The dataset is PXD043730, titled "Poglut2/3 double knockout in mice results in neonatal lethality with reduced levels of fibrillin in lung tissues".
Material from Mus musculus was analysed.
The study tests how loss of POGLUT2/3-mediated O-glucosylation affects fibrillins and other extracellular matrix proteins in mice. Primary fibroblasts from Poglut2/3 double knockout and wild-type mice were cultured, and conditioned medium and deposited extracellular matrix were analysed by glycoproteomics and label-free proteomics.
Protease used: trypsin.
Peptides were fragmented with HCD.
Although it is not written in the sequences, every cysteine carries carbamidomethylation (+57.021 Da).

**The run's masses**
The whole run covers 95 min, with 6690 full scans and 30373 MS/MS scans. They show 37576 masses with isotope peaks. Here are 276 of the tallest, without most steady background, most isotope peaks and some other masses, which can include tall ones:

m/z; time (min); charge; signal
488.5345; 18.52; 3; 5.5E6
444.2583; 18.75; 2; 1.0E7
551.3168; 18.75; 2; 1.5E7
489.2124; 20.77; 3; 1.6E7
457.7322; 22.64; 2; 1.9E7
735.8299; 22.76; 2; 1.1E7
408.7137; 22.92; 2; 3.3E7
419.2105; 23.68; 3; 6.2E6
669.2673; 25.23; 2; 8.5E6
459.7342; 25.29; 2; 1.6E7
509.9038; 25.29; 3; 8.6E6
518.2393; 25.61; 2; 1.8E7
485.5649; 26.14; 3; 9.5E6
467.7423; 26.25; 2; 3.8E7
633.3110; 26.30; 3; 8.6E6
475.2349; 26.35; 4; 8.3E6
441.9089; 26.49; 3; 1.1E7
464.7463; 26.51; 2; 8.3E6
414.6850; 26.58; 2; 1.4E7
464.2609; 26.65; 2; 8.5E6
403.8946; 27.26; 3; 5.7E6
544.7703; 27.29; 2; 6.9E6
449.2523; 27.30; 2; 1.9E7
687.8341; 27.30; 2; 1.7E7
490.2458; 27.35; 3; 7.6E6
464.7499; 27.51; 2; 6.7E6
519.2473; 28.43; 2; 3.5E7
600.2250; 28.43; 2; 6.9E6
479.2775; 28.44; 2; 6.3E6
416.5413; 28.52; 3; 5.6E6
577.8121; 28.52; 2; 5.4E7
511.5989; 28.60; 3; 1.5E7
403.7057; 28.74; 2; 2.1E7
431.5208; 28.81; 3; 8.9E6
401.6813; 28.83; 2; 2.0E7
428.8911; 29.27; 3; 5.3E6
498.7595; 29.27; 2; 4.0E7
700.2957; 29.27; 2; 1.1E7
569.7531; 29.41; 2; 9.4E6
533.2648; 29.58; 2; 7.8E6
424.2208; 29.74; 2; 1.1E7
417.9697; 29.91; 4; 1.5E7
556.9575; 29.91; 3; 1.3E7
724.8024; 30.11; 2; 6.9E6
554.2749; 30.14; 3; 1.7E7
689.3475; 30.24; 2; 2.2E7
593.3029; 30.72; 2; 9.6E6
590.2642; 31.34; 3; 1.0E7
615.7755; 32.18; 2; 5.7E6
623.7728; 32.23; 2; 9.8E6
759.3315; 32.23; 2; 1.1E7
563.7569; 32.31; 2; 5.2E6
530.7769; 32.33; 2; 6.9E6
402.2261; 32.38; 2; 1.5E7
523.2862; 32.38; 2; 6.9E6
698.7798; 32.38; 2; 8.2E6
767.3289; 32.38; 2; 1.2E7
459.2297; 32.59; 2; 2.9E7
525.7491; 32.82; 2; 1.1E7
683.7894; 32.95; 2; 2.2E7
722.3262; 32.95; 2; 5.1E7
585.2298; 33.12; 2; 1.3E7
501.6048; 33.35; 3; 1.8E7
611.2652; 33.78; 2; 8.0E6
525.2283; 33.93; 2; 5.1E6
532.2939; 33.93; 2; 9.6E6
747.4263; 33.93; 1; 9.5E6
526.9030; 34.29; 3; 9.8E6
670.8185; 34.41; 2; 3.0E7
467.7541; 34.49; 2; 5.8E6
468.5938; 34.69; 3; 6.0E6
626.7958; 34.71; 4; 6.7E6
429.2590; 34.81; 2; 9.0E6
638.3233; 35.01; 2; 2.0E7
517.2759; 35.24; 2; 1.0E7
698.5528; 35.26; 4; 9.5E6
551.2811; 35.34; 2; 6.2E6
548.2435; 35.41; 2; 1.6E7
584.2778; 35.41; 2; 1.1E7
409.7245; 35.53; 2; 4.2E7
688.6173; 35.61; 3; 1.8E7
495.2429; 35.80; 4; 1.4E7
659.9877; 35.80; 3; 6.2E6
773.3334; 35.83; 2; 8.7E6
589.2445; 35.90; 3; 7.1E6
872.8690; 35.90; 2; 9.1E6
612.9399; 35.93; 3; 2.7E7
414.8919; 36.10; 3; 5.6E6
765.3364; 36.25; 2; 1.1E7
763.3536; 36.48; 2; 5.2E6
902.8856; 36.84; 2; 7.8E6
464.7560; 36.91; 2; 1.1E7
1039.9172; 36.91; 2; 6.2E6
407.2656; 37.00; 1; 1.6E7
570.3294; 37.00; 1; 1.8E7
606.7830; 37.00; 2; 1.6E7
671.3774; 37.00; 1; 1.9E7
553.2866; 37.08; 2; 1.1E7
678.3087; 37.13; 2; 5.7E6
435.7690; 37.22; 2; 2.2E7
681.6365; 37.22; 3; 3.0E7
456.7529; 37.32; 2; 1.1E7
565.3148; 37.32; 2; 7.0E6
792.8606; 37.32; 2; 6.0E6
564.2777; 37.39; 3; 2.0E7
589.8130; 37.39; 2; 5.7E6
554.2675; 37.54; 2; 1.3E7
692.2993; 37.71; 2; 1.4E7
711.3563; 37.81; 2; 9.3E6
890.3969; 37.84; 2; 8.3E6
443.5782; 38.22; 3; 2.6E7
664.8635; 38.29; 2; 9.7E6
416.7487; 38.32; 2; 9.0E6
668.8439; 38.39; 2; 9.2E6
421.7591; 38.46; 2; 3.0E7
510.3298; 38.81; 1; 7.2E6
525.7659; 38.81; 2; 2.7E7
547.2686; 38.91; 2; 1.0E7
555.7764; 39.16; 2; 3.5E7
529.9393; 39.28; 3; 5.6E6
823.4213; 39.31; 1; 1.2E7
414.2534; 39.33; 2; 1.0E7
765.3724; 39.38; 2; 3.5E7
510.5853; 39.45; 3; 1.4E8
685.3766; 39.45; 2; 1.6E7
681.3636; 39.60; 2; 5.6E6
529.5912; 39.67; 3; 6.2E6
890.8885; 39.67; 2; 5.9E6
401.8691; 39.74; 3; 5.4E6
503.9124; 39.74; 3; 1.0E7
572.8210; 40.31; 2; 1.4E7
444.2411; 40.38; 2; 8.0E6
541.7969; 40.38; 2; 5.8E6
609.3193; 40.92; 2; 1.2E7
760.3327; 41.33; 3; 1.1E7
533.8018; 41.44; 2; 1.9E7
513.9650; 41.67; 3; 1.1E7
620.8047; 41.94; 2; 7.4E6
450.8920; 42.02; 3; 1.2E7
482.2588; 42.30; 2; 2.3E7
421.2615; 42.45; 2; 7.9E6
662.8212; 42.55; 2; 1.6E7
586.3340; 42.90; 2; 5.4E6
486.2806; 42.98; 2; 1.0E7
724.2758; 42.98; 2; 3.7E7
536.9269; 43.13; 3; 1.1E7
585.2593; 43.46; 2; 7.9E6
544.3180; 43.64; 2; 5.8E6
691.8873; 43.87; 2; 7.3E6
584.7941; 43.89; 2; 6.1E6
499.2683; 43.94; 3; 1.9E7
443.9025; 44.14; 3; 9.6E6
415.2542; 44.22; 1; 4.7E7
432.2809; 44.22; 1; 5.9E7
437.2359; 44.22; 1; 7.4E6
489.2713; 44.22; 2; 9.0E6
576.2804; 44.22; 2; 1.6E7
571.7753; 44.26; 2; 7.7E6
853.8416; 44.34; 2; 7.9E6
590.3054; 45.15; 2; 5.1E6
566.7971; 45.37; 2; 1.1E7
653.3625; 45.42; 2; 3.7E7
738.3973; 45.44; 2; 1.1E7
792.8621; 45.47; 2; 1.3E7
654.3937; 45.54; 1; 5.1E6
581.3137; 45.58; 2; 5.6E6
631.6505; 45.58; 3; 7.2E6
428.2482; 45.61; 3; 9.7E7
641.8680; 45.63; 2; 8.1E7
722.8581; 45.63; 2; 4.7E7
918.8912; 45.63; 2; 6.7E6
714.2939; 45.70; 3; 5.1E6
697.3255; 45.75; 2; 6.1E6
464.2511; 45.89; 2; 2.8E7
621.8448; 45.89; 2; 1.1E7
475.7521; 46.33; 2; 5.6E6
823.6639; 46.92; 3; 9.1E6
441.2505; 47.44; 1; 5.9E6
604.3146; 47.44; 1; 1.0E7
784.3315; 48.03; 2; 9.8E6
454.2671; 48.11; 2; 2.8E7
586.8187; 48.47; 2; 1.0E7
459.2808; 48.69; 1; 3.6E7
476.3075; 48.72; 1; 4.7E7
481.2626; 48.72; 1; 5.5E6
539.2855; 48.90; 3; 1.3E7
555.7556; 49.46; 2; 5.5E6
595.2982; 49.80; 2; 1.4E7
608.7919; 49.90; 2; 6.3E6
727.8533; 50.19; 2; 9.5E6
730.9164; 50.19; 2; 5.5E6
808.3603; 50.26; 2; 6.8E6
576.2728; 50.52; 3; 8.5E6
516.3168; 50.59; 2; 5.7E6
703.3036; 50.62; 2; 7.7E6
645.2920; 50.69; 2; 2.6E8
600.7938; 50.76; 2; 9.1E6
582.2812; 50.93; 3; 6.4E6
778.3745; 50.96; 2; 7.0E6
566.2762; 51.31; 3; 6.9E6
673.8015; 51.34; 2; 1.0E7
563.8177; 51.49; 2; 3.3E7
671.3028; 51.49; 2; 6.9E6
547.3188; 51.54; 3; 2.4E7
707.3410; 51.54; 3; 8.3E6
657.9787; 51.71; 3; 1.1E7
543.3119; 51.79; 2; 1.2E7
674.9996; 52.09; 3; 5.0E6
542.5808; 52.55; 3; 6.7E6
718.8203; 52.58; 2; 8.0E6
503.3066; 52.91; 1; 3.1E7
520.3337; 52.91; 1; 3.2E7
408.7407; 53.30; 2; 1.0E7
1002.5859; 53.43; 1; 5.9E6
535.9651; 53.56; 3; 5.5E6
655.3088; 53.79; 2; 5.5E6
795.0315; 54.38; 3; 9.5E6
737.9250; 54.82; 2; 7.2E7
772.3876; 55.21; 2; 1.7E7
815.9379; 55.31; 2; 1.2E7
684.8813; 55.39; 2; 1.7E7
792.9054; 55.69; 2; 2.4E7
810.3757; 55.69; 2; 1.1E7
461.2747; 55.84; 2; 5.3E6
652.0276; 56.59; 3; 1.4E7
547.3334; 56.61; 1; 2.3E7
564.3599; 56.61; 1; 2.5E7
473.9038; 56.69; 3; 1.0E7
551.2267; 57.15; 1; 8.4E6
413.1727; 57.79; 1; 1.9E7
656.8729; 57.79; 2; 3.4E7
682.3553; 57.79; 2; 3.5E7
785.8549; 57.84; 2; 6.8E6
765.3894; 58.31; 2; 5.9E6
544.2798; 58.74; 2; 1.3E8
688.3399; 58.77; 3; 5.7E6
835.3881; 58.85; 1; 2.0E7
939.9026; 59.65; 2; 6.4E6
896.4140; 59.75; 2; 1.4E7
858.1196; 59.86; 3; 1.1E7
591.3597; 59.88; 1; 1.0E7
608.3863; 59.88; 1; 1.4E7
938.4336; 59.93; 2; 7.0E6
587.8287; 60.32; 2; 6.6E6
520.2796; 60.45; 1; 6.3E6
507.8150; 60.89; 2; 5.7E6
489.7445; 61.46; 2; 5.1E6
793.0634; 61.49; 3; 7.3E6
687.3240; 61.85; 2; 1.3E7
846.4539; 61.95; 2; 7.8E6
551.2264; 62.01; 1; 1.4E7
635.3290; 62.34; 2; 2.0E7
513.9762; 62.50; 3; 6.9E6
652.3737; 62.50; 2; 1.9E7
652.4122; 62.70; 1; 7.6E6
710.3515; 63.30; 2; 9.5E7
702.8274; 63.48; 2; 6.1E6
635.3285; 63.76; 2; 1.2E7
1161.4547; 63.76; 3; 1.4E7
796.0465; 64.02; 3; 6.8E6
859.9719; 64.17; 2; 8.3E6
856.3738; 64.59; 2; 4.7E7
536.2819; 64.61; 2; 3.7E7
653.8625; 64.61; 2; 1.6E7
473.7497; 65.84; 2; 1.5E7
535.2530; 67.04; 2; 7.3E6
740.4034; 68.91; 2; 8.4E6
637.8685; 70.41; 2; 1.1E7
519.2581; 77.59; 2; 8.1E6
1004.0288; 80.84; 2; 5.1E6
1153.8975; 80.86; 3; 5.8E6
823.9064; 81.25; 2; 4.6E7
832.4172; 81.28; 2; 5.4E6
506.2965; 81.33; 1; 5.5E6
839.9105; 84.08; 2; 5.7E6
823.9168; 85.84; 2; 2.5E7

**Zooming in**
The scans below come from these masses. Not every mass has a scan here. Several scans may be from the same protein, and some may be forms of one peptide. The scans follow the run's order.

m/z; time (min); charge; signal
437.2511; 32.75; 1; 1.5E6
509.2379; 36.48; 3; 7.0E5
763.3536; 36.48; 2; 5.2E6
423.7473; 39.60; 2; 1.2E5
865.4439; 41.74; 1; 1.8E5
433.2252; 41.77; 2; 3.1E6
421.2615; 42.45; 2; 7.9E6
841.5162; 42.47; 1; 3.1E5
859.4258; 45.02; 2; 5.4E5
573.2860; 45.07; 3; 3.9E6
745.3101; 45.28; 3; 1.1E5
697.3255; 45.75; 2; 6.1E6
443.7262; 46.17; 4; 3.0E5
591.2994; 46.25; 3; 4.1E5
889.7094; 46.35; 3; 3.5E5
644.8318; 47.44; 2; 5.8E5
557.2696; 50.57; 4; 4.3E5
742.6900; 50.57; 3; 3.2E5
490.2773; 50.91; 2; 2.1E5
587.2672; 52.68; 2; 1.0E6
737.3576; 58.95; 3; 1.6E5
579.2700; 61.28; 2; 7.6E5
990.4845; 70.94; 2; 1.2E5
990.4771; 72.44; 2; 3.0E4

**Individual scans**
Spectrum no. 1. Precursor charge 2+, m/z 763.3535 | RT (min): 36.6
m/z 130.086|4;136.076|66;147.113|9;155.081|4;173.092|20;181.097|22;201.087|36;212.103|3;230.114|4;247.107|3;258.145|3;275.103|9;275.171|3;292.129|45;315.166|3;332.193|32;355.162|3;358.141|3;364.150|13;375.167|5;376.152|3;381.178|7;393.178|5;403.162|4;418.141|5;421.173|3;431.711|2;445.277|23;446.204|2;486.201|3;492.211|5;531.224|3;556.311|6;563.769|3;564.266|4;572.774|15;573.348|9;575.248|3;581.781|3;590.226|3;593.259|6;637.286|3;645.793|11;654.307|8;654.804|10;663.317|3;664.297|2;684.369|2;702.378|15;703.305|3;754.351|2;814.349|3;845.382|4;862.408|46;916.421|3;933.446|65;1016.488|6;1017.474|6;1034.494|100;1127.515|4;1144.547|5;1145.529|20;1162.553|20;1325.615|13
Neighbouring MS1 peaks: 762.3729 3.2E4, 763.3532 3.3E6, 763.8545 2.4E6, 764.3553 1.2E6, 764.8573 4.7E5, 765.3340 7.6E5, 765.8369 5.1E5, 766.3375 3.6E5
Assigned peaks: 130.086 -> y1-NH3; 136.076 -> imm Y; 147.113 -> y1; 173.092 -> a2; 201.087 -> b2; 212.103 -> int QT-H2O; 230.114 -> int QT; 258.145 -> y2-NH3; 275.171 -> y2; 292.129 -> int YQ; 315.166 -> y3-NH3; 332.193 -> y3; 364.150 -> b3; 375.167 -> int YQT-H2O; 393.178 -> int YQT; 403.162 -> int EYQ-H2O; 418.141 -> int CEQ; 421.173 -> int EYQ; 431.711 -> y7(2+); 445.277 -> y4; 492.211 -> b4; 531.224 -> int CEQL; 556.311 -> y5-NH3; 572.774 -> y10-H2O(2+); 575.248 -> b5-H2O; 581.781 -> y10(2+); 593.259 -> b5; 654.307 -> y11-H2O(2+); 654.804 -> y11-NH3(2+); 663.317 -> y11(2+); 664.297 -> b6; 684.369 -> y6-H2O; 702.378 -> y6; 754.351 -> parent-H2O(2+); 845.382 -> y7-NH3; 862.408 -> y7; 916.421 -> y8-NH3; 933.446 -> y8; 1016.488 -> y9-H2O; 1017.474 -> y9-NH3; 1034.494 -> y9; 1144.547 -> y10-H2O; 1145.529 -> y10-NH3; 1162.553 -> y10; 1325.615 -> y11
Potential peptides:
* AEYQTACEQLGQK 99%

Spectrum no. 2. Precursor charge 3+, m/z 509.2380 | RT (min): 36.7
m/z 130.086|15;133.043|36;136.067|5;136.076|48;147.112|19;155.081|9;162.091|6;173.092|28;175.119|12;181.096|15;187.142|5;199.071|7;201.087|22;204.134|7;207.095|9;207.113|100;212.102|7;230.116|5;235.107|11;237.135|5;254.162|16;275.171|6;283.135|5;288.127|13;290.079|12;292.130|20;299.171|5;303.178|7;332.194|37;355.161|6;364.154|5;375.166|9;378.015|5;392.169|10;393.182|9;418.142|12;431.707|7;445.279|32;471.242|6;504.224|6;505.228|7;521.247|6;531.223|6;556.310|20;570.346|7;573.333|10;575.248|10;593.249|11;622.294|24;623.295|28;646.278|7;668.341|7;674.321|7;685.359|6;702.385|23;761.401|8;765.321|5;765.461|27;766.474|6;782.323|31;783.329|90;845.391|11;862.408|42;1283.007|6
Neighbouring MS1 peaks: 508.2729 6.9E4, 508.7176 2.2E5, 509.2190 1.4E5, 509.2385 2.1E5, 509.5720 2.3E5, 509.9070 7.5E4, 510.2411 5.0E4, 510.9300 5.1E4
Same neutral mass as scan 1, at another charge and at about the same time. The peaks in common include scan 1's b5, y1, y2, y3, y4, y6, y7 and y7(2+).
Assigned peaks: 130.086 -> y1-NH3; 133.043 -> imm C(cam); 136.076 -> imm Y; 147.112 -> y1; 173.092 -> a2; 201.087 -> b2; 275.171 -> y2; 299.171 -> int QLG; 332.194 -> y3; 364.154 -> b3; 431.707 -> y7(2+); 445.279 -> y4; 531.223 -> int CEQL; 556.310 -> y5-NH3; 573.333 -> y5; 575.248 -> b5-H2O; 593.249 -> b5; 646.278 -> b6-H2O; 685.359 -> y6-NH3; 702.385 -> y6; 845.391 -> y7-NH3; 862.408 -> y7
Potential peptides:
* AEYQTACEQLGQK 99%

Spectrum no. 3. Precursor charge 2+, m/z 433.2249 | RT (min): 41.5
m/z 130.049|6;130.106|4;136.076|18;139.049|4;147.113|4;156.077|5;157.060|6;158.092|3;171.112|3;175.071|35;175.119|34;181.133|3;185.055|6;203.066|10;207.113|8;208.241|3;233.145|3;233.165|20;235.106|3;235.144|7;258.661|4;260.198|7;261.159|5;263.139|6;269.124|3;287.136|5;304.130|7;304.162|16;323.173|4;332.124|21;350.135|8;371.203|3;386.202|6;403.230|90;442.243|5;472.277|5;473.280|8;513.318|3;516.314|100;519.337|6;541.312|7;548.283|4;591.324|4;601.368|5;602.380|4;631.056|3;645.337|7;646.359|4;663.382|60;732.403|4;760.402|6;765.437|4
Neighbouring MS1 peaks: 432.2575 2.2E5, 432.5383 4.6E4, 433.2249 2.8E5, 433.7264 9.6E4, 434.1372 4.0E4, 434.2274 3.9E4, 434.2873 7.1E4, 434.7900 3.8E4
Assigned peaks: 158.092 -> y1-NH3; 175.071 -> a2; 175.119 -> y1; 185.055 -> b2-H2O; 203.066 -> b2; 207.113 -> int SF-CO; 233.165 -> int FL-CO; 235.106 -> int SF; 258.661 -> y4(2+); 261.159 -> int FL; 287.136 -> y2-NH3; 304.162 -> y2; 332.124 -> b3-H2O; 350.135 -> b3; 386.202 -> y3-NH3; 403.230 -> y3; 516.314 -> y4; 646.359 -> y5-NH3; 663.382 -> y5; 732.403 -> y6-H2O
Potential peptides:
* DSFLVER 99%

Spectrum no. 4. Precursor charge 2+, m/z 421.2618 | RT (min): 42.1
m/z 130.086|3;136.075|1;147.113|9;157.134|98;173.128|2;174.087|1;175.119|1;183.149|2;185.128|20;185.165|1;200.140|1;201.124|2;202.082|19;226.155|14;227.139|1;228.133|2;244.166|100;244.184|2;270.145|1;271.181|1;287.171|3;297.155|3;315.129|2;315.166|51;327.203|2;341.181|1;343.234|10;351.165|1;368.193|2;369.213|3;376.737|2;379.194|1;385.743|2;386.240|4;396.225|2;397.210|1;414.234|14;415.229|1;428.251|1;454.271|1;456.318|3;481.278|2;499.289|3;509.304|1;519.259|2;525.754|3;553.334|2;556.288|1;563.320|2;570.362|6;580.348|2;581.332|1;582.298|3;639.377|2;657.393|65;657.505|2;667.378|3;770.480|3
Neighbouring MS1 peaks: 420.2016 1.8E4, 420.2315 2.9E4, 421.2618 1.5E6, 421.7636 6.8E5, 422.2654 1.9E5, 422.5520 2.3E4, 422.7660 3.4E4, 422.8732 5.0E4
Assigned peaks: 130.086 -> y1-NH3; 147.113 -> y1; 157.134 -> a2; 173.128 -> int LS-CO; 174.087 -> int SN-CO; 185.128 -> b2; 200.140 -> int NL-CO; 201.124 -> int LS; 202.082 -> int SN; 226.155 -> y2-H2O; 227.139 -> y2-NH3; 228.133 -> int NL; 244.166 -> y2; 297.155 -> int LSN-H2O; 315.166 -> int LSN; 327.203 -> int NLV; 343.234 -> y3; 368.193 -> b4-H2O; 376.737 -> y7-H2O(2+); 385.743 -> y7(2+); 414.234 -> int SNLV; 428.251 -> int LSNL; 456.318 -> y4; 481.278 -> b5-H2O; 499.289 -> b5; 553.334 -> y5-NH3; 570.362 -> y5; 580.348 -> b6-H2O; 581.332 -> b6-NH3; 639.377 -> y6-H2O; 657.393 -> y6; 770.480 -> y7
Potential peptides:
* ALSNLVPK 99%

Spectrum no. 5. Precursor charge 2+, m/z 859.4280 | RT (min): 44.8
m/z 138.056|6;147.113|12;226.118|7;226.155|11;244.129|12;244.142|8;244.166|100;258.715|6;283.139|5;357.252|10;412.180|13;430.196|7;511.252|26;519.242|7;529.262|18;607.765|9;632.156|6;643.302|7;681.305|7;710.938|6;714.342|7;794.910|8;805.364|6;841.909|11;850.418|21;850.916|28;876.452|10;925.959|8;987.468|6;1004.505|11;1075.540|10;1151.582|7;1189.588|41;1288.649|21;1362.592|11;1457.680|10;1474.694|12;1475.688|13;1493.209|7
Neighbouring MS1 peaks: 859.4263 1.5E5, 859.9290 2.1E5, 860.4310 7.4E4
Assigned peaks: 147.113 -> y1; 226.155 -> y2-H2O; 244.129 -> int DK; 244.166 -> y2; 357.252 -> y3; 412.180 -> b4-H2O; 430.196 -> b4; 511.252 -> b5-H2O; 529.262 -> b5; 607.765 -> b11(2+); 643.302 -> b6; 681.305 -> b12(2+); 714.342 -> b7; 794.910 -> y14(2+); 850.418 -> parent-H2O(2+); 850.916 -> parent-NH3(2+); 876.452 -> y7; 987.468 -> y8-NH3; 1004.505 -> y8; 1075.540 -> y9; 1189.588 -> y10; 1288.649 -> y11; 1457.680 -> b13-NH3; 1474.694 -> b13; 1475.688 -> b13 13C
Potential peptides:
* EGDKVNAQEENFLPK 99%

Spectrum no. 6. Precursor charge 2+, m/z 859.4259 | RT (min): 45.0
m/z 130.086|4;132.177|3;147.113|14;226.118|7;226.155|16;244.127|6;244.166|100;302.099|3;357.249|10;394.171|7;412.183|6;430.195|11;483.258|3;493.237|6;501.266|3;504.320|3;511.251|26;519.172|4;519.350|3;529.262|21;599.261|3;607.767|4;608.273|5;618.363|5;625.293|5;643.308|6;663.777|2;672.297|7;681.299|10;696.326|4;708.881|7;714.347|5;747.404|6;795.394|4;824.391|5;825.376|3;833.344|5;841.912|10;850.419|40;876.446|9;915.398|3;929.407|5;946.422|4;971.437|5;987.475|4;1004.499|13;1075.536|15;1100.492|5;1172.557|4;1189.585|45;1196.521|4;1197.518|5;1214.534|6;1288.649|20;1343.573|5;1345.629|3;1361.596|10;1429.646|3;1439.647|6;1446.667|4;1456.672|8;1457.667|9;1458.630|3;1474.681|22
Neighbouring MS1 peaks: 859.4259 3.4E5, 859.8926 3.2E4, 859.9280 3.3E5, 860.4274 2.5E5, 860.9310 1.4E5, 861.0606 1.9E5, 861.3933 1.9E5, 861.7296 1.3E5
The same precursor as scan 5 and at about the same time. Recurring here: that scan's y1, y2, y3, y7, y8, y9, y10 and y11.
Assigned peaks: 130.086 -> y1-NH3; 147.113 -> y1; 226.155 -> y2-H2O; 244.127 -> int DK; 244.166 -> y2; 302.099 -> b3; 357.249 -> y3; 412.183 -> b4-H2O; 430.195 -> b4; 501.266 -> a5; 504.320 -> y4; 511.251 -> b5-H2O; 529.262 -> b5; 599.261 -> b11-NH3(2+); 607.767 -> b11(2+); 608.273 -> b11(2+) 13C; 618.363 -> y5; 625.293 -> b6-H2O; 643.308 -> b6; 672.297 -> b12-H2O(2+); 681.299 -> b12(2+); 696.326 -> b7-H2O; 708.881 -> y12(2+); 714.347 -> b7; 747.404 -> y6; 824.391 -> b8-H2O; 825.376 -> b8-NH3; 850.419 -> parent-H2O(2+); 876.446 -> y7; 971.437 -> b9; 987.475 -> y8-NH3; 1004.499 -> y8; 1075.536 -> y9; 1100.492 -> b10; 1172.557 -> y10-NH3; 1189.585 -> y10; 1196.521 -> b11-H2O; 1197.518 -> b11-NH3; 1214.534 -> b11; 1288.649 -> y11; 1343.573 -> b12-H2O; 1361.596 -> b12; 1456.672 -> b13-H2O; 1457.667 -> b13-NH3; 1474.681 -> b13
Potential peptides:
* EGDKVNAQEENFLPK 99%

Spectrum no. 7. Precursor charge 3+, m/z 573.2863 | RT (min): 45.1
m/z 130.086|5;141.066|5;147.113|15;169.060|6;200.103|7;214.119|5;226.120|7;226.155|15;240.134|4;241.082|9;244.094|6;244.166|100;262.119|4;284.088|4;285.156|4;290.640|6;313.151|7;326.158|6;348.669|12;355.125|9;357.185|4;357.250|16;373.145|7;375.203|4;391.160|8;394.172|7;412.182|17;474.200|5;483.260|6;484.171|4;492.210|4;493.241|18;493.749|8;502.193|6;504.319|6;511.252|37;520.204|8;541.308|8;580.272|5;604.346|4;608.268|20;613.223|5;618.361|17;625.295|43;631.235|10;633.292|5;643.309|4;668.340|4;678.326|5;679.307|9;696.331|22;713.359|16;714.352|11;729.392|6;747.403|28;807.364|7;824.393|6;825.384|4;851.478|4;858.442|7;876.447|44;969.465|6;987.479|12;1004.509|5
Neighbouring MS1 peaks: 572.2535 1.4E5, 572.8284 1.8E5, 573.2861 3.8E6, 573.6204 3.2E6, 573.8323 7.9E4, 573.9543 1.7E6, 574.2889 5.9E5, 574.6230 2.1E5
The same neutral mass as scan 6, in a different charge state and at about the same time. The peaks in common include that scan's y1, y2, y3, y4, y5, y6, y7 and y8.
Assigned peaks: 130.086 -> y1-NH3; 147.113 -> y1; 169.060 -> b2-H2O; 200.103 -> int AQ; 214.119 -> int VN; 226.155 -> y2-H2O; 244.094 -> int EN; 244.166 -> y2; 262.119 -> int NF; 284.088 -> b3-H2O; 285.156 -> int VNA; 313.151 -> b6-H2O(2+); 348.669 -> b7-H2O(2+); 357.250 -> y3; 375.203 -> int NFL; 391.160 -> int ENF; 412.182 -> b4-H2O; 493.749 -> y8-H2O(2+); 504.319 -> y4; 511.252 -> b5-H2O; 520.204 -> int EENF; 618.361 -> y5; 625.295 -> b6-H2O; 643.309 -> b6; 696.331 -> b7-H2O; 729.392 -> y6-H2O; 747.403 -> y6; 824.393 -> b8-H2O; 858.442 -> y7-H2O; 876.447 -> y7; 987.479 -> y8-NH3; 1004.509 -> y8
Potential peptides:
* EGDKVNAQEENFLPK 99%

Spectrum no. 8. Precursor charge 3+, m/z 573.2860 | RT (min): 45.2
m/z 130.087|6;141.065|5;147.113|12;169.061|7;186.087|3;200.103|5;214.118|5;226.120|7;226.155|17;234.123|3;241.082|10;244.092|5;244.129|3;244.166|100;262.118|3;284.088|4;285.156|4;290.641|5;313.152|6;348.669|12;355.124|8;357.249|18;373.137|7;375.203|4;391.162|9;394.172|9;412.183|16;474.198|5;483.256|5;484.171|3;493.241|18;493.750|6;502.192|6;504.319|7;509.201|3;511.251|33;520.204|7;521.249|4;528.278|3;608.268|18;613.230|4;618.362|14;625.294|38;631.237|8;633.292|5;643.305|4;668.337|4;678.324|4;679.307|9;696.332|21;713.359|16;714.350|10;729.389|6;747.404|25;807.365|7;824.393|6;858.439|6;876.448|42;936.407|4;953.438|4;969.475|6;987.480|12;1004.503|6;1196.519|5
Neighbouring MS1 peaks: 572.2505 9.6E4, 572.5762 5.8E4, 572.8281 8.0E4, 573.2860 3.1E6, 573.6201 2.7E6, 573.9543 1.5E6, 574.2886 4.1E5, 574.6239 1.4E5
The same precursor as scan 7 and at about the same time. Shared peaks include that scan's y1, y2, y3, y4, y5, y6, y7 and y8.
Assigned peaks: 130.087 -> y1-NH3; 147.113 -> y1; 169.061 -> b2-H2O; 186.087 -> int NA; 200.103 -> int AQ; 214.118 -> int VN; 226.155 -> y2-H2O; 234.123 -> int NF-CO; 244.092 -> int EN; 244.129 -> int DK; 244.166 -> y2; 262.118 -> int NF; 284.088 -> b3-H2O; 285.156 -> int VNA; 313.152 -> b6-H2O(2+); 348.669 -> b7-H2O(2+); 355.124 -> int EEN-H2O; 357.249 -> y3; 373.137 -> int EEN; 375.203 -> int NFL; 391.162 -> int ENF; 412.183 -> b4-H2O; 493.750 -> y8-H2O(2+); 504.319 -> y4; 511.251 -> b5-H2O; 520.204 -> int EENF; 618.362 -> y5; 625.294 -> b6-H2O; 643.305 -> b6; 696.332 -> b7-H2O; 729.389 -> y6-H2O; 747.404 -> y6; 824.393 -> b8-H2O; 858.439 -> y7-H2O; 876.448 -> y7; 953.438 -> b9-H2O; 987.480 -> y8-NH3; 1004.503 -> y8; 1196.519 -> b11-H2O
Potential peptides:
* EGDKVNAQEENFLPK 99%

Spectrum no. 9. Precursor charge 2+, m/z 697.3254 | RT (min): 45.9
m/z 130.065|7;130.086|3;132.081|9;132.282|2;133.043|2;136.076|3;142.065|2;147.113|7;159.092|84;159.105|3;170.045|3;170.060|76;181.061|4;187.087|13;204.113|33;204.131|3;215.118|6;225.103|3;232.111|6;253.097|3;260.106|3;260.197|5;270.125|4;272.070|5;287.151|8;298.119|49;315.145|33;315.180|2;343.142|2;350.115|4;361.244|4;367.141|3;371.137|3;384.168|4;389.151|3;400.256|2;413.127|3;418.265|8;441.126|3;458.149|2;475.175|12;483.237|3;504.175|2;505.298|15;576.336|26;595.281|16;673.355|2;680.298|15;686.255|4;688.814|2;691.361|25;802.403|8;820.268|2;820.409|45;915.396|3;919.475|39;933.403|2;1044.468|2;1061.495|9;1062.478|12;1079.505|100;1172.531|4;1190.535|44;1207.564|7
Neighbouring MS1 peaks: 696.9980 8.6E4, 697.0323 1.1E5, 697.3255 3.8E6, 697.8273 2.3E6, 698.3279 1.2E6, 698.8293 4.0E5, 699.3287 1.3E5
Assigned peaks: 130.086 -> y1-NH3; 133.043 -> imm C(cam); 147.113 -> y1; 159.092 -> imm W; 232.111 -> int CV-CO; 260.106 -> int CV; 260.197 -> y2; 287.151 -> a2; 298.119 -> b2-NH3; 315.145 -> b2; 361.244 -> y3; 371.137 -> int CVE-H2O; 389.151 -> int CVE; 400.256 -> y4-H2O; 418.265 -> y4; 458.149 -> b3-NH3; 475.175 -> b3; 504.175 -> int CVED; 505.298 -> y5; 576.336 -> y6; 595.281 -> y11-H2O(2+); 673.355 -> y7-H2O; 686.255 -> b5-NH3; 688.814 -> parent-NH3(2+); 691.361 -> y7; 820.409 -> y8; 919.475 -> y9; 1061.495 -> y10-H2O; 1062.478 -> y10-NH3; 1079.505 -> y10; 1190.535 -> y11-NH3; 1207.564 -> y11
Potential peptides:
* WQCVEDASGTLK 99%

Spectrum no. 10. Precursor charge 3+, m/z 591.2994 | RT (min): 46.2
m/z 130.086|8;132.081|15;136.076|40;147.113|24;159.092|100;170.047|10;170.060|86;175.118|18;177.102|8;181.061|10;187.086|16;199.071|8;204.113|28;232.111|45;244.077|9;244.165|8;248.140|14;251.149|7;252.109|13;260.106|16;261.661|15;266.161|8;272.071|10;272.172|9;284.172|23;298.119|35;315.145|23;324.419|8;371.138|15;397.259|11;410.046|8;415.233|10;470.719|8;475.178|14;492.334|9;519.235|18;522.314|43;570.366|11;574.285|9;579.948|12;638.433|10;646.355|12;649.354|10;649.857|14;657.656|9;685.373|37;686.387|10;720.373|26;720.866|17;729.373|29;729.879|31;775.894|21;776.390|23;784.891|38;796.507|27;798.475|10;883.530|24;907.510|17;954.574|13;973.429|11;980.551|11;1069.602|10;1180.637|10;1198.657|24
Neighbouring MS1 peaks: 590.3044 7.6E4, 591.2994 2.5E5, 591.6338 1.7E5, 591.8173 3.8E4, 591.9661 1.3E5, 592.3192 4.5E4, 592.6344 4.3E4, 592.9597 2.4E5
Compared with scan 9, the neutral mass is about 378.24 Da heavier. Shared peaks include that scan's b2, b3 and y1. Shifted by that mass: scan 9's y2 to 638.433 (y5 here), y4 to 796.507 (y7 here), y5 to 883.530 (y8 here), y6 to 954.574 (y9 here), y7 to 1069.602 (y10 here).
Assigned peaks: 130.086 -> y1-NH3; 147.113 -> y1; 159.092 -> imm W; 266.161 -> y2-H2O; 284.172 -> y2; 298.119 -> b2-NH3; 315.145 -> b2; 397.259 -> y3; 475.178 -> b3; 638.433 -> y5; 649.354 -> y12(2+); 649.857 -> y12(2+) 13C; 720.373 -> y13-H2O(2+); 720.866 -> y13-NH3(2+); 729.373 -> y13(2+); 729.879 -> y13(2+) 13C; 784.891 -> y14-NH3(2+); 796.507 -> y7; 883.530 -> y8; 954.574 -> y9; 1069.602 -> y10; 1180.637 -> y11-H2O; 1198.657 -> y11
Potential peptides:
* WQCVEDASGTLKLHK 99%

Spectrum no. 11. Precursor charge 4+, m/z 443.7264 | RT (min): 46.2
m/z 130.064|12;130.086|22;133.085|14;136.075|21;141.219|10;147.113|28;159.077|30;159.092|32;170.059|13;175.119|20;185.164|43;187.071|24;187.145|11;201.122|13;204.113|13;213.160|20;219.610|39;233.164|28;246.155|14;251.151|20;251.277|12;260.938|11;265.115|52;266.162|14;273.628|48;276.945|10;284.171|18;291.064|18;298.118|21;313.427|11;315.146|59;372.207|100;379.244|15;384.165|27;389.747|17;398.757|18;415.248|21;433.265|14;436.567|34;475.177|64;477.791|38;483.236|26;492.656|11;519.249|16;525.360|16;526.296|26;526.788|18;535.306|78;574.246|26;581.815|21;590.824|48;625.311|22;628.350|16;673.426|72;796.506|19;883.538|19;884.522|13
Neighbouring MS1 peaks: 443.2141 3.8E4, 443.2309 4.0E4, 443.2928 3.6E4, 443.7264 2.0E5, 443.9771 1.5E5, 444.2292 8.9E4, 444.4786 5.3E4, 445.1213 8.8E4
The same neutral mass as scan 10, in a different charge state and at about the same time. Shared peaks include that scan's b2, b3, y1, y2, y7 and y8.
Assigned peaks: 130.086 -> y1-NH3; 147.113 -> y1; 159.092 -> imm W; 266.162 -> y2-H2O; 284.171 -> y2; 298.118 -> b2-NH3; 315.146 -> b2; 379.244 -> y3-H2O; 389.747 -> y7-H2O(2+); 398.757 -> y7(2+); 433.265 -> y8-H2O(2+); 475.177 -> b3; 477.791 -> y9(2+); 526.296 -> y10-H2O(2+); 526.788 -> y10-NH3(2+); 535.306 -> y10(2+); 574.246 -> b4; 590.824 -> y11-H2O(2+); 796.506 -> y7; 883.538 -> y8
Potential peptides:
* WQCVEDASGTLKLHK 99%

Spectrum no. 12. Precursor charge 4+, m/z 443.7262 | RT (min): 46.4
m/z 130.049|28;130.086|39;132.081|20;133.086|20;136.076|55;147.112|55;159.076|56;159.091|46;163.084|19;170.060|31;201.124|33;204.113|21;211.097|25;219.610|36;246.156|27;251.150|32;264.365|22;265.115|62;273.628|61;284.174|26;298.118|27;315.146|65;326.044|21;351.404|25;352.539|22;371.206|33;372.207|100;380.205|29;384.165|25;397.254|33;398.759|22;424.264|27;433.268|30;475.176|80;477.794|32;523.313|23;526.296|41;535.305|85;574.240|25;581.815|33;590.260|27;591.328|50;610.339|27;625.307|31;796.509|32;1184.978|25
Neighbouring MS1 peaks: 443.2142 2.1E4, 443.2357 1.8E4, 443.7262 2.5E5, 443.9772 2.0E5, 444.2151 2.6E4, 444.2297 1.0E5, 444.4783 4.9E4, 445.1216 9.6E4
The same neutral mass as scan 10, at another charge and at about the same time. The peaks in common include scan 10's b2, b3, y1, y2, y3 and y7.
Assigned peaks: 130.086 -> y1-NH3; 147.112 -> y1; 159.091 -> imm W; 284.174 -> y2; 298.118 -> b2-NH3; 315.146 -> b2; 397.254 -> y3; 398.759 -> y7(2+); 433.268 -> y8-H2O(2+); 475.176 -> b3; 477.794 -> y9(2+); 526.296 -> y10-H2O(2+); 535.305 -> y10(2+); 574.240 -> b4; 796.509 -> y7
Potential peptides:
* WQCVEDASGTLKLHK 99%

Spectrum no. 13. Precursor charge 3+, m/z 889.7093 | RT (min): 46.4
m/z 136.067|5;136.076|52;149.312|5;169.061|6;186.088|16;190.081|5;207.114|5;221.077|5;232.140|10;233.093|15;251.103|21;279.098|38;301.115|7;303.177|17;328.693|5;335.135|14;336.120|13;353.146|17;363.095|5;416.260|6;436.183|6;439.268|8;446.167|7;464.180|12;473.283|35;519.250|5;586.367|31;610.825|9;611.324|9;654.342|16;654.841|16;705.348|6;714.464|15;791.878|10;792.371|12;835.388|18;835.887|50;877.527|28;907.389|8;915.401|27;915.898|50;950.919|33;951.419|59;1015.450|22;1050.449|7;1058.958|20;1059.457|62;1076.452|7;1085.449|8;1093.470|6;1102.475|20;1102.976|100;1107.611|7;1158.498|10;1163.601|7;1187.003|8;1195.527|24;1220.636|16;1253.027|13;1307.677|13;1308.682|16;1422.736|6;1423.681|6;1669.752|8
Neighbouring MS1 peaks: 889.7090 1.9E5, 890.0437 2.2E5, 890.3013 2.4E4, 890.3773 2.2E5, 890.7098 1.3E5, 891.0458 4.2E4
Assigned peaks: 136.076 -> imm Y; 186.088 -> int GQ; 232.140 -> y2; 251.103 -> a2; 279.098 -> b2; 301.115 -> int DGQ; 303.177 -> y3; 336.120 -> b3; 363.095 -> int SCD; 416.260 -> y4; 436.183 -> a4; 439.268 -> y8(2+); 446.167 -> b4-H2O; 464.180 -> b4; 473.283 -> y5; 586.367 -> y6; 610.825 -> y13(2+); 611.324 -> y13(2+) 13C; 654.342 -> y14(2+); 654.841 -> y14(2+) 13C; 714.464 -> y7; 791.878 -> y16(2+); 835.388 -> y17(2+); 877.527 -> y8; 915.401 -> y18(2+); 915.898 -> y18(2+) 13C; 950.919 -> y19(2+); 951.419 -> y19(2+) 13C; 1015.450 -> y20(2+); 1050.449 -> y21-NH3(2+); 1058.958 -> y21(2+); 1093.470 -> y22-H2O(2+); 1102.475 -> y22(2+); 1220.636 -> y13; 1307.677 -> y14; 1308.682 -> y14 13C; 1669.752 -> y17
Potential peptides:
* YDGQSSEACSCDSGGGGDYKLGLAGR 99%

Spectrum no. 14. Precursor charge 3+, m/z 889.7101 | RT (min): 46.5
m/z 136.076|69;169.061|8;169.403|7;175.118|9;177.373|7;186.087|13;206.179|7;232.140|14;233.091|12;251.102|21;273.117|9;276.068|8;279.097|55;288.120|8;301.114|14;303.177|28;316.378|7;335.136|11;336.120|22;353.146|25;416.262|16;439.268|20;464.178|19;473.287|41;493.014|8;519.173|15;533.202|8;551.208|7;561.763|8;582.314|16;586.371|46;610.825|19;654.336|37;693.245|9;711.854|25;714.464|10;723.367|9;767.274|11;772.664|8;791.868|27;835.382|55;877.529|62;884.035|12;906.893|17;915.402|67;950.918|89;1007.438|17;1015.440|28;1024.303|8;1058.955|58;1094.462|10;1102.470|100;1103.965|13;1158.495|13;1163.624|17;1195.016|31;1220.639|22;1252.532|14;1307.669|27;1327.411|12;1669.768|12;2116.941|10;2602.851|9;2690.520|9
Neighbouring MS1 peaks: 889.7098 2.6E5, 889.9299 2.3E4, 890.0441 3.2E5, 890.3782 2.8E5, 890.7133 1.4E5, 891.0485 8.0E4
Same precursor as scan 13 and at about the same time. The peaks in common include scan 13's y16(2+), y17, y17(2+), y18(2+), y19(2+), y20(2+), y21(2+) and y22(2+).
Assigned peaks: 136.076 -> imm Y; 175.118 -> y1; 186.087 -> int GQ; 232.140 -> y2; 251.102 -> a2; 279.097 -> b2; 288.120 -> int SEA; 301.114 -> int DGQ; 303.177 -> y3; 336.120 -> b3; 416.262 -> y4; 439.268 -> y8(2+); 464.178 -> b4; 473.287 -> y5; 533.202 -> b5-H2O; 551.208 -> b5; 582.314 -> y12(2+); 586.371 -> y6; 610.825 -> y13(2+); 654.336 -> y14(2+); 711.854 -> y15(2+); 714.464 -> y7; 767.274 -> b7; 791.868 -> y16(2+); 835.382 -> y17(2+); 877.529 -> y8; 884.035 -> parent-NH3(3+); 906.893 -> y18-NH3(2+); 915.402 -> y18(2+); 950.918 -> y19(2+); 1015.440 -> y20(2+); 1058.955 -> y21(2+); 1102.470 -> y22(2+); 1163.624 -> y12; 1195.016 -> y24(2+); 1220.639 -> y13; 1252.532 -> y25(2+); 1307.669 -> y14; 1669.768 -> y17
Potential peptides:
* YDGQSSEACSCDSGGGGDYKLGLAGR 99%

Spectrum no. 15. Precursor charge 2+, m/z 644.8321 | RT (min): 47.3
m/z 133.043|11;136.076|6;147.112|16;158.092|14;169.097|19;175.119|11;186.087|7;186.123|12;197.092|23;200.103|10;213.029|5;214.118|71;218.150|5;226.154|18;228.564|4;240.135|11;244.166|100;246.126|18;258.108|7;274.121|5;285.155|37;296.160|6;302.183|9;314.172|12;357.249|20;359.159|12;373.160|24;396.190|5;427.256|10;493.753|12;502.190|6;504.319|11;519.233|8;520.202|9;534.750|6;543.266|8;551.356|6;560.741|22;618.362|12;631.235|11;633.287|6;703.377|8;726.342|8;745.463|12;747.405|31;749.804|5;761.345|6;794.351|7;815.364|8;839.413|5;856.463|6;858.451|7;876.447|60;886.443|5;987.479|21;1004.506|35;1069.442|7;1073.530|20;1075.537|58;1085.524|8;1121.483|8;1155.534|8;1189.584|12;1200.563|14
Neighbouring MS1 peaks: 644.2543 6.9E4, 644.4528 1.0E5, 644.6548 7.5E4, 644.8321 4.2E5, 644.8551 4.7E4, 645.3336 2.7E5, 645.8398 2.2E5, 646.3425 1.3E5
Relative to scan 8, the neutral mass is about 429.19 Da lighter. Recurring here: that scan's y1, y2, y3, y4, y5, y6, y7 and y8. Shifted by that mass: scan 8's b6 to 214.118 (b2 here).
Assigned peaks: 147.112 -> y1; 158.092 -> int NA-CO; 186.087 -> int NA; 186.123 -> a2; 197.092 -> b2-NH3; 200.103 -> int AQ; 214.118 -> b2; 226.154 -> y2-H2O; 244.166 -> y2; 258.108 -> int QE; 285.155 -> b3; 357.249 -> y3; 396.190 -> b4-NH3; 493.753 -> y8-H2O(2+); 504.319 -> y4; 520.202 -> int EENF; 618.362 -> y5; 747.405 -> y6; 876.447 -> y7; 987.479 -> y8-NH3; 1004.506 -> y8; 1075.537 -> y9; 1189.584 -> y10
Potential peptides:
* VNAQEENFLPK 99%

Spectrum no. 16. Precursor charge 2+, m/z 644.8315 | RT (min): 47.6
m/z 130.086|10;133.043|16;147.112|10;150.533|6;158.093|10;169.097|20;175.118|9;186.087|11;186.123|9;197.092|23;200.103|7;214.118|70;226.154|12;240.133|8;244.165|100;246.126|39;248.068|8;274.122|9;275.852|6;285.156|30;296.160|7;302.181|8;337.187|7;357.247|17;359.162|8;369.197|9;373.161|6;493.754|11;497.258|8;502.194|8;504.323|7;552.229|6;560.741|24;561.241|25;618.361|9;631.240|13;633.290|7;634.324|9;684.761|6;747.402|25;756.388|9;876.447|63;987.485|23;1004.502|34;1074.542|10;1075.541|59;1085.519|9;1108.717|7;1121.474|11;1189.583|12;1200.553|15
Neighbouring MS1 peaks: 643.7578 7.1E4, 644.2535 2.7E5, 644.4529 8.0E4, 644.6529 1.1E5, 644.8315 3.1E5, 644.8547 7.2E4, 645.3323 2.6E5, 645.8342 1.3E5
The same precursor as scan 15 and at about the same time. Recurring here: scan 15's y3, y4, y5, y6, y7, y8, y9 and y10.
Assigned peaks: 130.086 -> y1-NH3; 147.112 -> y1; 158.093 -> int NA-CO; 186.087 -> int NA; 186.123 -> a2; 197.092 -> b2-NH3; 200.103 -> int AQ; 214.118 -> b2; 226.154 -> y2-H2O; 244.165 -> y2; 285.156 -> b3; 357.247 -> y3; 493.754 -> y8-H2O(2+); 504.323 -> y4; 618.361 -> y5; 747.402 -> y6; 876.447 -> y7; 987.485 -> y8-NH3; 1004.502 -> y8; 1075.541 -> y9; 1189.583 -> y10
Potential peptides:
* VNAQEENFLPK 99%

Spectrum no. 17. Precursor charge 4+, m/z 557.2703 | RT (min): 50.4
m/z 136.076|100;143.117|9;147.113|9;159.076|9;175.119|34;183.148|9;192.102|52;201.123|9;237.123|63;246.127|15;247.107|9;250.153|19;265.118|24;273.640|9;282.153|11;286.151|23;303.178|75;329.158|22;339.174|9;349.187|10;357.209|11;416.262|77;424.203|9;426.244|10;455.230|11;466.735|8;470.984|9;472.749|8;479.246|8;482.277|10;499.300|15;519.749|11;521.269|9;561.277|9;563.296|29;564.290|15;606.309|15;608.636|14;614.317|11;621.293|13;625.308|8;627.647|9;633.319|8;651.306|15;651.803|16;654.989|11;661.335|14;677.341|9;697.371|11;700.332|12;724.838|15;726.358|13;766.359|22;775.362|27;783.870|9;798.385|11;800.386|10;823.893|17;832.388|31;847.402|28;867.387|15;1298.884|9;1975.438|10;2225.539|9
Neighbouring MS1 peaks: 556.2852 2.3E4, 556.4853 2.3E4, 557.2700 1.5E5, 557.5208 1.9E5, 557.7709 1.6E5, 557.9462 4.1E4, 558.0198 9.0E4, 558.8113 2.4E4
Assigned peaks: 136.076 -> imm Y; 159.076 -> int TG; 175.119 -> y1; 237.123 -> a2; 247.107 -> b2-H2O; 250.153 -> y4-CH4SO(2+); 265.118 -> b2; 273.640 -> y4-NH3(2+); 282.153 -> y4(2+); 286.151 -> y2-NH3; 303.178 -> y2; 339.174 -> y5(2+); 416.262 -> y3; 479.246 -> int PIHM; 499.300 -> y4-CH4SO; 521.269 -> b9(2+); 563.296 -> y4; 651.306 -> b11(2+); 651.803 -> b11(2+) 13C; 677.341 -> y5; 724.838 -> b12(2+); 766.359 -> b13-H2O(2+); 775.362 -> b13(2+); 832.388 -> b14(2+)
Potential peptides:
* YTGPM[+15.9949]KPIHMEFTNM[+15.9949]LQR 75%
* YTGPMKPIHM[+15.9949]EFTNM[+15.9949]LQR 25%
The doubt is over which residue is modified.

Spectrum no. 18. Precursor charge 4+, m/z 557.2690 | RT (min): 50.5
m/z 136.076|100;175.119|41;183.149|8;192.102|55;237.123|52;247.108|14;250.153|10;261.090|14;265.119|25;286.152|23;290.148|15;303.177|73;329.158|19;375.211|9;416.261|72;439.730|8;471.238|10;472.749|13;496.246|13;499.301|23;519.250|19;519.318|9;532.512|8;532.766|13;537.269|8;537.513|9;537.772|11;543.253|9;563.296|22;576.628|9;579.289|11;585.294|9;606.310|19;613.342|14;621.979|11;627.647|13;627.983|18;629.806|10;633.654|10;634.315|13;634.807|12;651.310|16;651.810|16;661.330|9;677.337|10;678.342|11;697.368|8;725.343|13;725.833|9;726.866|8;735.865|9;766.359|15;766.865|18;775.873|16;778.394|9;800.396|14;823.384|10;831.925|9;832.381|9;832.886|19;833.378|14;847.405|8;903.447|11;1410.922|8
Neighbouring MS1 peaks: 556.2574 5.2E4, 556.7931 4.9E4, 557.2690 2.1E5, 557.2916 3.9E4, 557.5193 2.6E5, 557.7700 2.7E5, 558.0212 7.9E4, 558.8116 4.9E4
Assigned peaks: 136.076 -> imm Y; 175.119 -> y1; 237.123 -> a2; 247.108 -> b2-H2O; 261.090 -> int ME; 265.119 -> b2; 286.152 -> y2-NH3; 303.177 -> y2; 416.261 -> y3; 499.301 -> y4-CH4SO; 563.296 -> y4; 613.342 -> y5-CH4SO; 651.310 -> b11(2+); 651.810 -> b11(2+) 13C; 677.337 -> y5; 766.359 -> b13-H2O(2+); 766.865 -> y12(2+); 778.394 -> y6; 823.384 -> b14-H2O(2+); 832.381 -> b14(2+)
Potential peptides:
* YTGPM[+15.9949]KPIHMEFTNM[+15.9949]LQR 85%
* YTGPMKPIHM[+15.9949]EFTNM[+15.9949]LQR 15%
The doubt is over which residue is modified.

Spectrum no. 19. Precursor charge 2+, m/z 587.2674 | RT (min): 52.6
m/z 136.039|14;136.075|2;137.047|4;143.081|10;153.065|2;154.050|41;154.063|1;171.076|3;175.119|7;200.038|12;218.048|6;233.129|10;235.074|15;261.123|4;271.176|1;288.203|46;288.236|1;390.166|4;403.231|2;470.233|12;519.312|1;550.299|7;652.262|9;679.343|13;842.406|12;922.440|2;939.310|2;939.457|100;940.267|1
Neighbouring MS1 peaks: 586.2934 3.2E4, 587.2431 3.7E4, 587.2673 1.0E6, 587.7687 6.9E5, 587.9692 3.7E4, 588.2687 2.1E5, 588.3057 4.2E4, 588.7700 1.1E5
Assigned peaks: 136.075 -> imm Y; 171.076 -> b2-CH4SO; 175.119 -> y1; 233.129 -> int PY-CO; 235.074 -> b2; 261.123 -> int PY; 271.176 -> y2-NH3; 288.203 -> y2; 390.166 -> int PYE; 403.231 -> y3; 470.233 -> y7(2+); 550.299 -> y4; 652.262 -> int PYEFD; 679.343 -> y5; 842.406 -> y6; 922.440 -> y7-NH3; 939.457 -> y7
Potential peptides:
* SM[+15.9949]PYEFDIR 99%

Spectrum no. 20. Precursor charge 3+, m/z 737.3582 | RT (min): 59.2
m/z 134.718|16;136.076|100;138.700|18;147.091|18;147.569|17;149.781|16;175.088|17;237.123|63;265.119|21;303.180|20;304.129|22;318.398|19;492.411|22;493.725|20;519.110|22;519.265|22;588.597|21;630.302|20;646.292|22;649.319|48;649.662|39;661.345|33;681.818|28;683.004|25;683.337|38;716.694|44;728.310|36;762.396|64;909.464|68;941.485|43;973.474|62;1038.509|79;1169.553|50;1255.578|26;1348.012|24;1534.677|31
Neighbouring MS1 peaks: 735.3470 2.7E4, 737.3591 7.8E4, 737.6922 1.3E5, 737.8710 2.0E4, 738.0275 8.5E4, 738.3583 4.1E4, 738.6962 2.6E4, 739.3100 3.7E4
Compared with scan 18, this peptide measures about 15.99 Da lighter. The peaks in common include scan 18's b2 and y2. Shifted by that mass: scan 18's y5 to 661.345, y6 to 762.396.
Assigned peaks: 136.076 -> imm Y; 237.123 -> a2; 265.119 -> b2; 303.180 -> y2; 304.129 -> b3-H2O; 649.319 -> y16(3+); 661.345 -> y5; 683.004 -> y17(3+); 683.337 -> y17(3+) 13C; 762.396 -> y6; 909.464 -> y7; 941.485 -> y16-CH4SO(2+); 973.474 -> y16(2+); 1038.509 -> y8; 1169.553 -> y9
Potential peptides:
* YTGPM[+15.9949]KPIHMEFTNMLQR 85%

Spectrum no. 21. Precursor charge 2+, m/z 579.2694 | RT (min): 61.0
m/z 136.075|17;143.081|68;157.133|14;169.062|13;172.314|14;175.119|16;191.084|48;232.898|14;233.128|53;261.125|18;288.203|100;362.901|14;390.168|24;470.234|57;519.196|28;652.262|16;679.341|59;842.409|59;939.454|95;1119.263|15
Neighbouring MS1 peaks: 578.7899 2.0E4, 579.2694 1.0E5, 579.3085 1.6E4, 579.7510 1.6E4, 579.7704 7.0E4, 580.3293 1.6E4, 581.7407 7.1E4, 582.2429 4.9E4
Compared with scan 19, the neutral mass is about 16.00 Da lighter. Recurring here: scan 19's y1, y2, y5, y6, y7 and y7(2+).
Assigned peaks: 136.075 -> imm Y; 175.119 -> y1; 191.084 -> a2; 233.128 -> int PY-CO; 261.125 -> int PY; 288.203 -> y2; 390.168 -> int PYE; 470.234 -> y7(2+); 652.262 -> int PYEFD; 679.341 -> y5; 842.409 -> y6; 939.454 -> y7
Potential peptides:
* SMPYEFDIR 99%

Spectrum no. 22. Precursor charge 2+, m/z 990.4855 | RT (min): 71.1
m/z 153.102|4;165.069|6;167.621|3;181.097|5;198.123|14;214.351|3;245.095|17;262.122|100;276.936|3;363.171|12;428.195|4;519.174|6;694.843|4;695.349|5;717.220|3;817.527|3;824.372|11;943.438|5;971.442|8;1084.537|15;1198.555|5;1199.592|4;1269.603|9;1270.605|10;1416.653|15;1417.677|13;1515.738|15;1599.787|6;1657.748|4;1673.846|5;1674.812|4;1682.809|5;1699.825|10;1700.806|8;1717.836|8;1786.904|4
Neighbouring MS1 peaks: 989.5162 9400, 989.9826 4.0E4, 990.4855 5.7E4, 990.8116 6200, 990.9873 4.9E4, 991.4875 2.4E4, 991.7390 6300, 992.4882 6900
Assigned peaks: 245.095 -> y2-H2O; 824.372 -> b8; 971.442 -> b9; 1084.537 -> b10; 1198.555 -> b11; 1269.603 -> b12; 1270.605 -> b12 13C; 1416.653 -> b13; 1515.738 -> b14; 1699.825 -> b16-H2O; 1700.806 -> b16-NH3; 1717.836 -> b16
Potential peptides:
* IMEQGGAHFINAFVTTP[+15.9949]M 60%
* IMEQGGAHFINAFVTTPM[+15.9949] 15%
The doubt is over which residue is modified.

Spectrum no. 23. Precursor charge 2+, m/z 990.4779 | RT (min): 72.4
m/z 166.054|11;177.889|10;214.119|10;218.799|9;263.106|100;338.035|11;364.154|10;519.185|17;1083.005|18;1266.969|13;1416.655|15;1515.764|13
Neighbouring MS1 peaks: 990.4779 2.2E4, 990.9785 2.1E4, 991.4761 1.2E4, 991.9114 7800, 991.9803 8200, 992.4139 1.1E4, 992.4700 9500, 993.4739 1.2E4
Assigned peaks: 166.054 -> y1; 263.106 -> y2; 364.154 -> y3; 1416.655 -> b13; 1515.764 -> b14
Potential peptides:
* IMEQGGAHFINAFVTTPM[+15.9949] 80%
* IMEQGGAHFINAFVTTP[+15.9949]M 5%
The doubt is over which residue is modified.

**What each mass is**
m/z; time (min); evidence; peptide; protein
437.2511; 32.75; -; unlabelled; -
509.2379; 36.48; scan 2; AEYQTACEQLGQK; Sulf2
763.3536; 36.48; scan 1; AEYQTACEQLGQK; Sulf2
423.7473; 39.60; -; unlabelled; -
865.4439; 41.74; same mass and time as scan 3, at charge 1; DSFLVER; Sulf2
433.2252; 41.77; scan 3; DSFLVER; Sulf2
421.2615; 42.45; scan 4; ALSNLVPK; Sulf2
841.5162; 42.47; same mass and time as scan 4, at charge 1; ALSNLVPK; Sulf2
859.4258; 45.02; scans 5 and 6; EGDKVNAQEENFLPK; Sulf2
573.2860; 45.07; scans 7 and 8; EGDKVNAQEENFLPK; Sulf2
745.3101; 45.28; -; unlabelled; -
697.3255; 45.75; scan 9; WQCVEDASGTLK; Sulf2
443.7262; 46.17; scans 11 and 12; WQCVEDASGTLKLHK; Sulf2
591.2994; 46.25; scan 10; WQCVEDASGTLKLHK; Sulf2
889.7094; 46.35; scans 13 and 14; YDGQSSEACSCDSGGGGDYKLGLAGR; Sulf2
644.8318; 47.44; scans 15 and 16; VNAQEENFLPK; Sulf2
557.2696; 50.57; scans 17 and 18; YTGPM[+15.9949]KPIHMEFTNM[+15.9949]LQR (site uncertain); Sulf2
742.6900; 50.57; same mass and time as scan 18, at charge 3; YTGPM[+15.9949]KPIHMEFTNM[+15.9949]LQR (site uncertain); Sulf2
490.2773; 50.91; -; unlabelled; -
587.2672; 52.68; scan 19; SM[+15.9949]PYEFDIR; Sulf2
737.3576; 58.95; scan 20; YTGPM[+15.9949]KPIHMEFTNMLQR; Sulf2
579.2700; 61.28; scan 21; SMPYEFDIR; Sulf2
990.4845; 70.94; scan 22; IMEQGGAHFINAFVTTP[+15.9949]M (uncertain); Sulf2, if the peptide is right
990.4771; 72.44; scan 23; IMEQGGAHFINAFVTTPM[+15.9949] (site uncertain); Sulf2

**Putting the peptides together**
- Scans 1, 2, 3, 4, 5, 6, 7, 8, 9, 10, 11, 12, 13, 14, 15, 16, 17, 18, 19, 20, 21 and 23: 11 peptides of Extracellular sulfatase Sulf-2 (Sulf2, Q8CFG0). These scans cover residues 70-87, 264-281, 332-340, 410-416, 424-438, 449-476 and 491-524 of its 875 residues. Scan 22 may belong here too.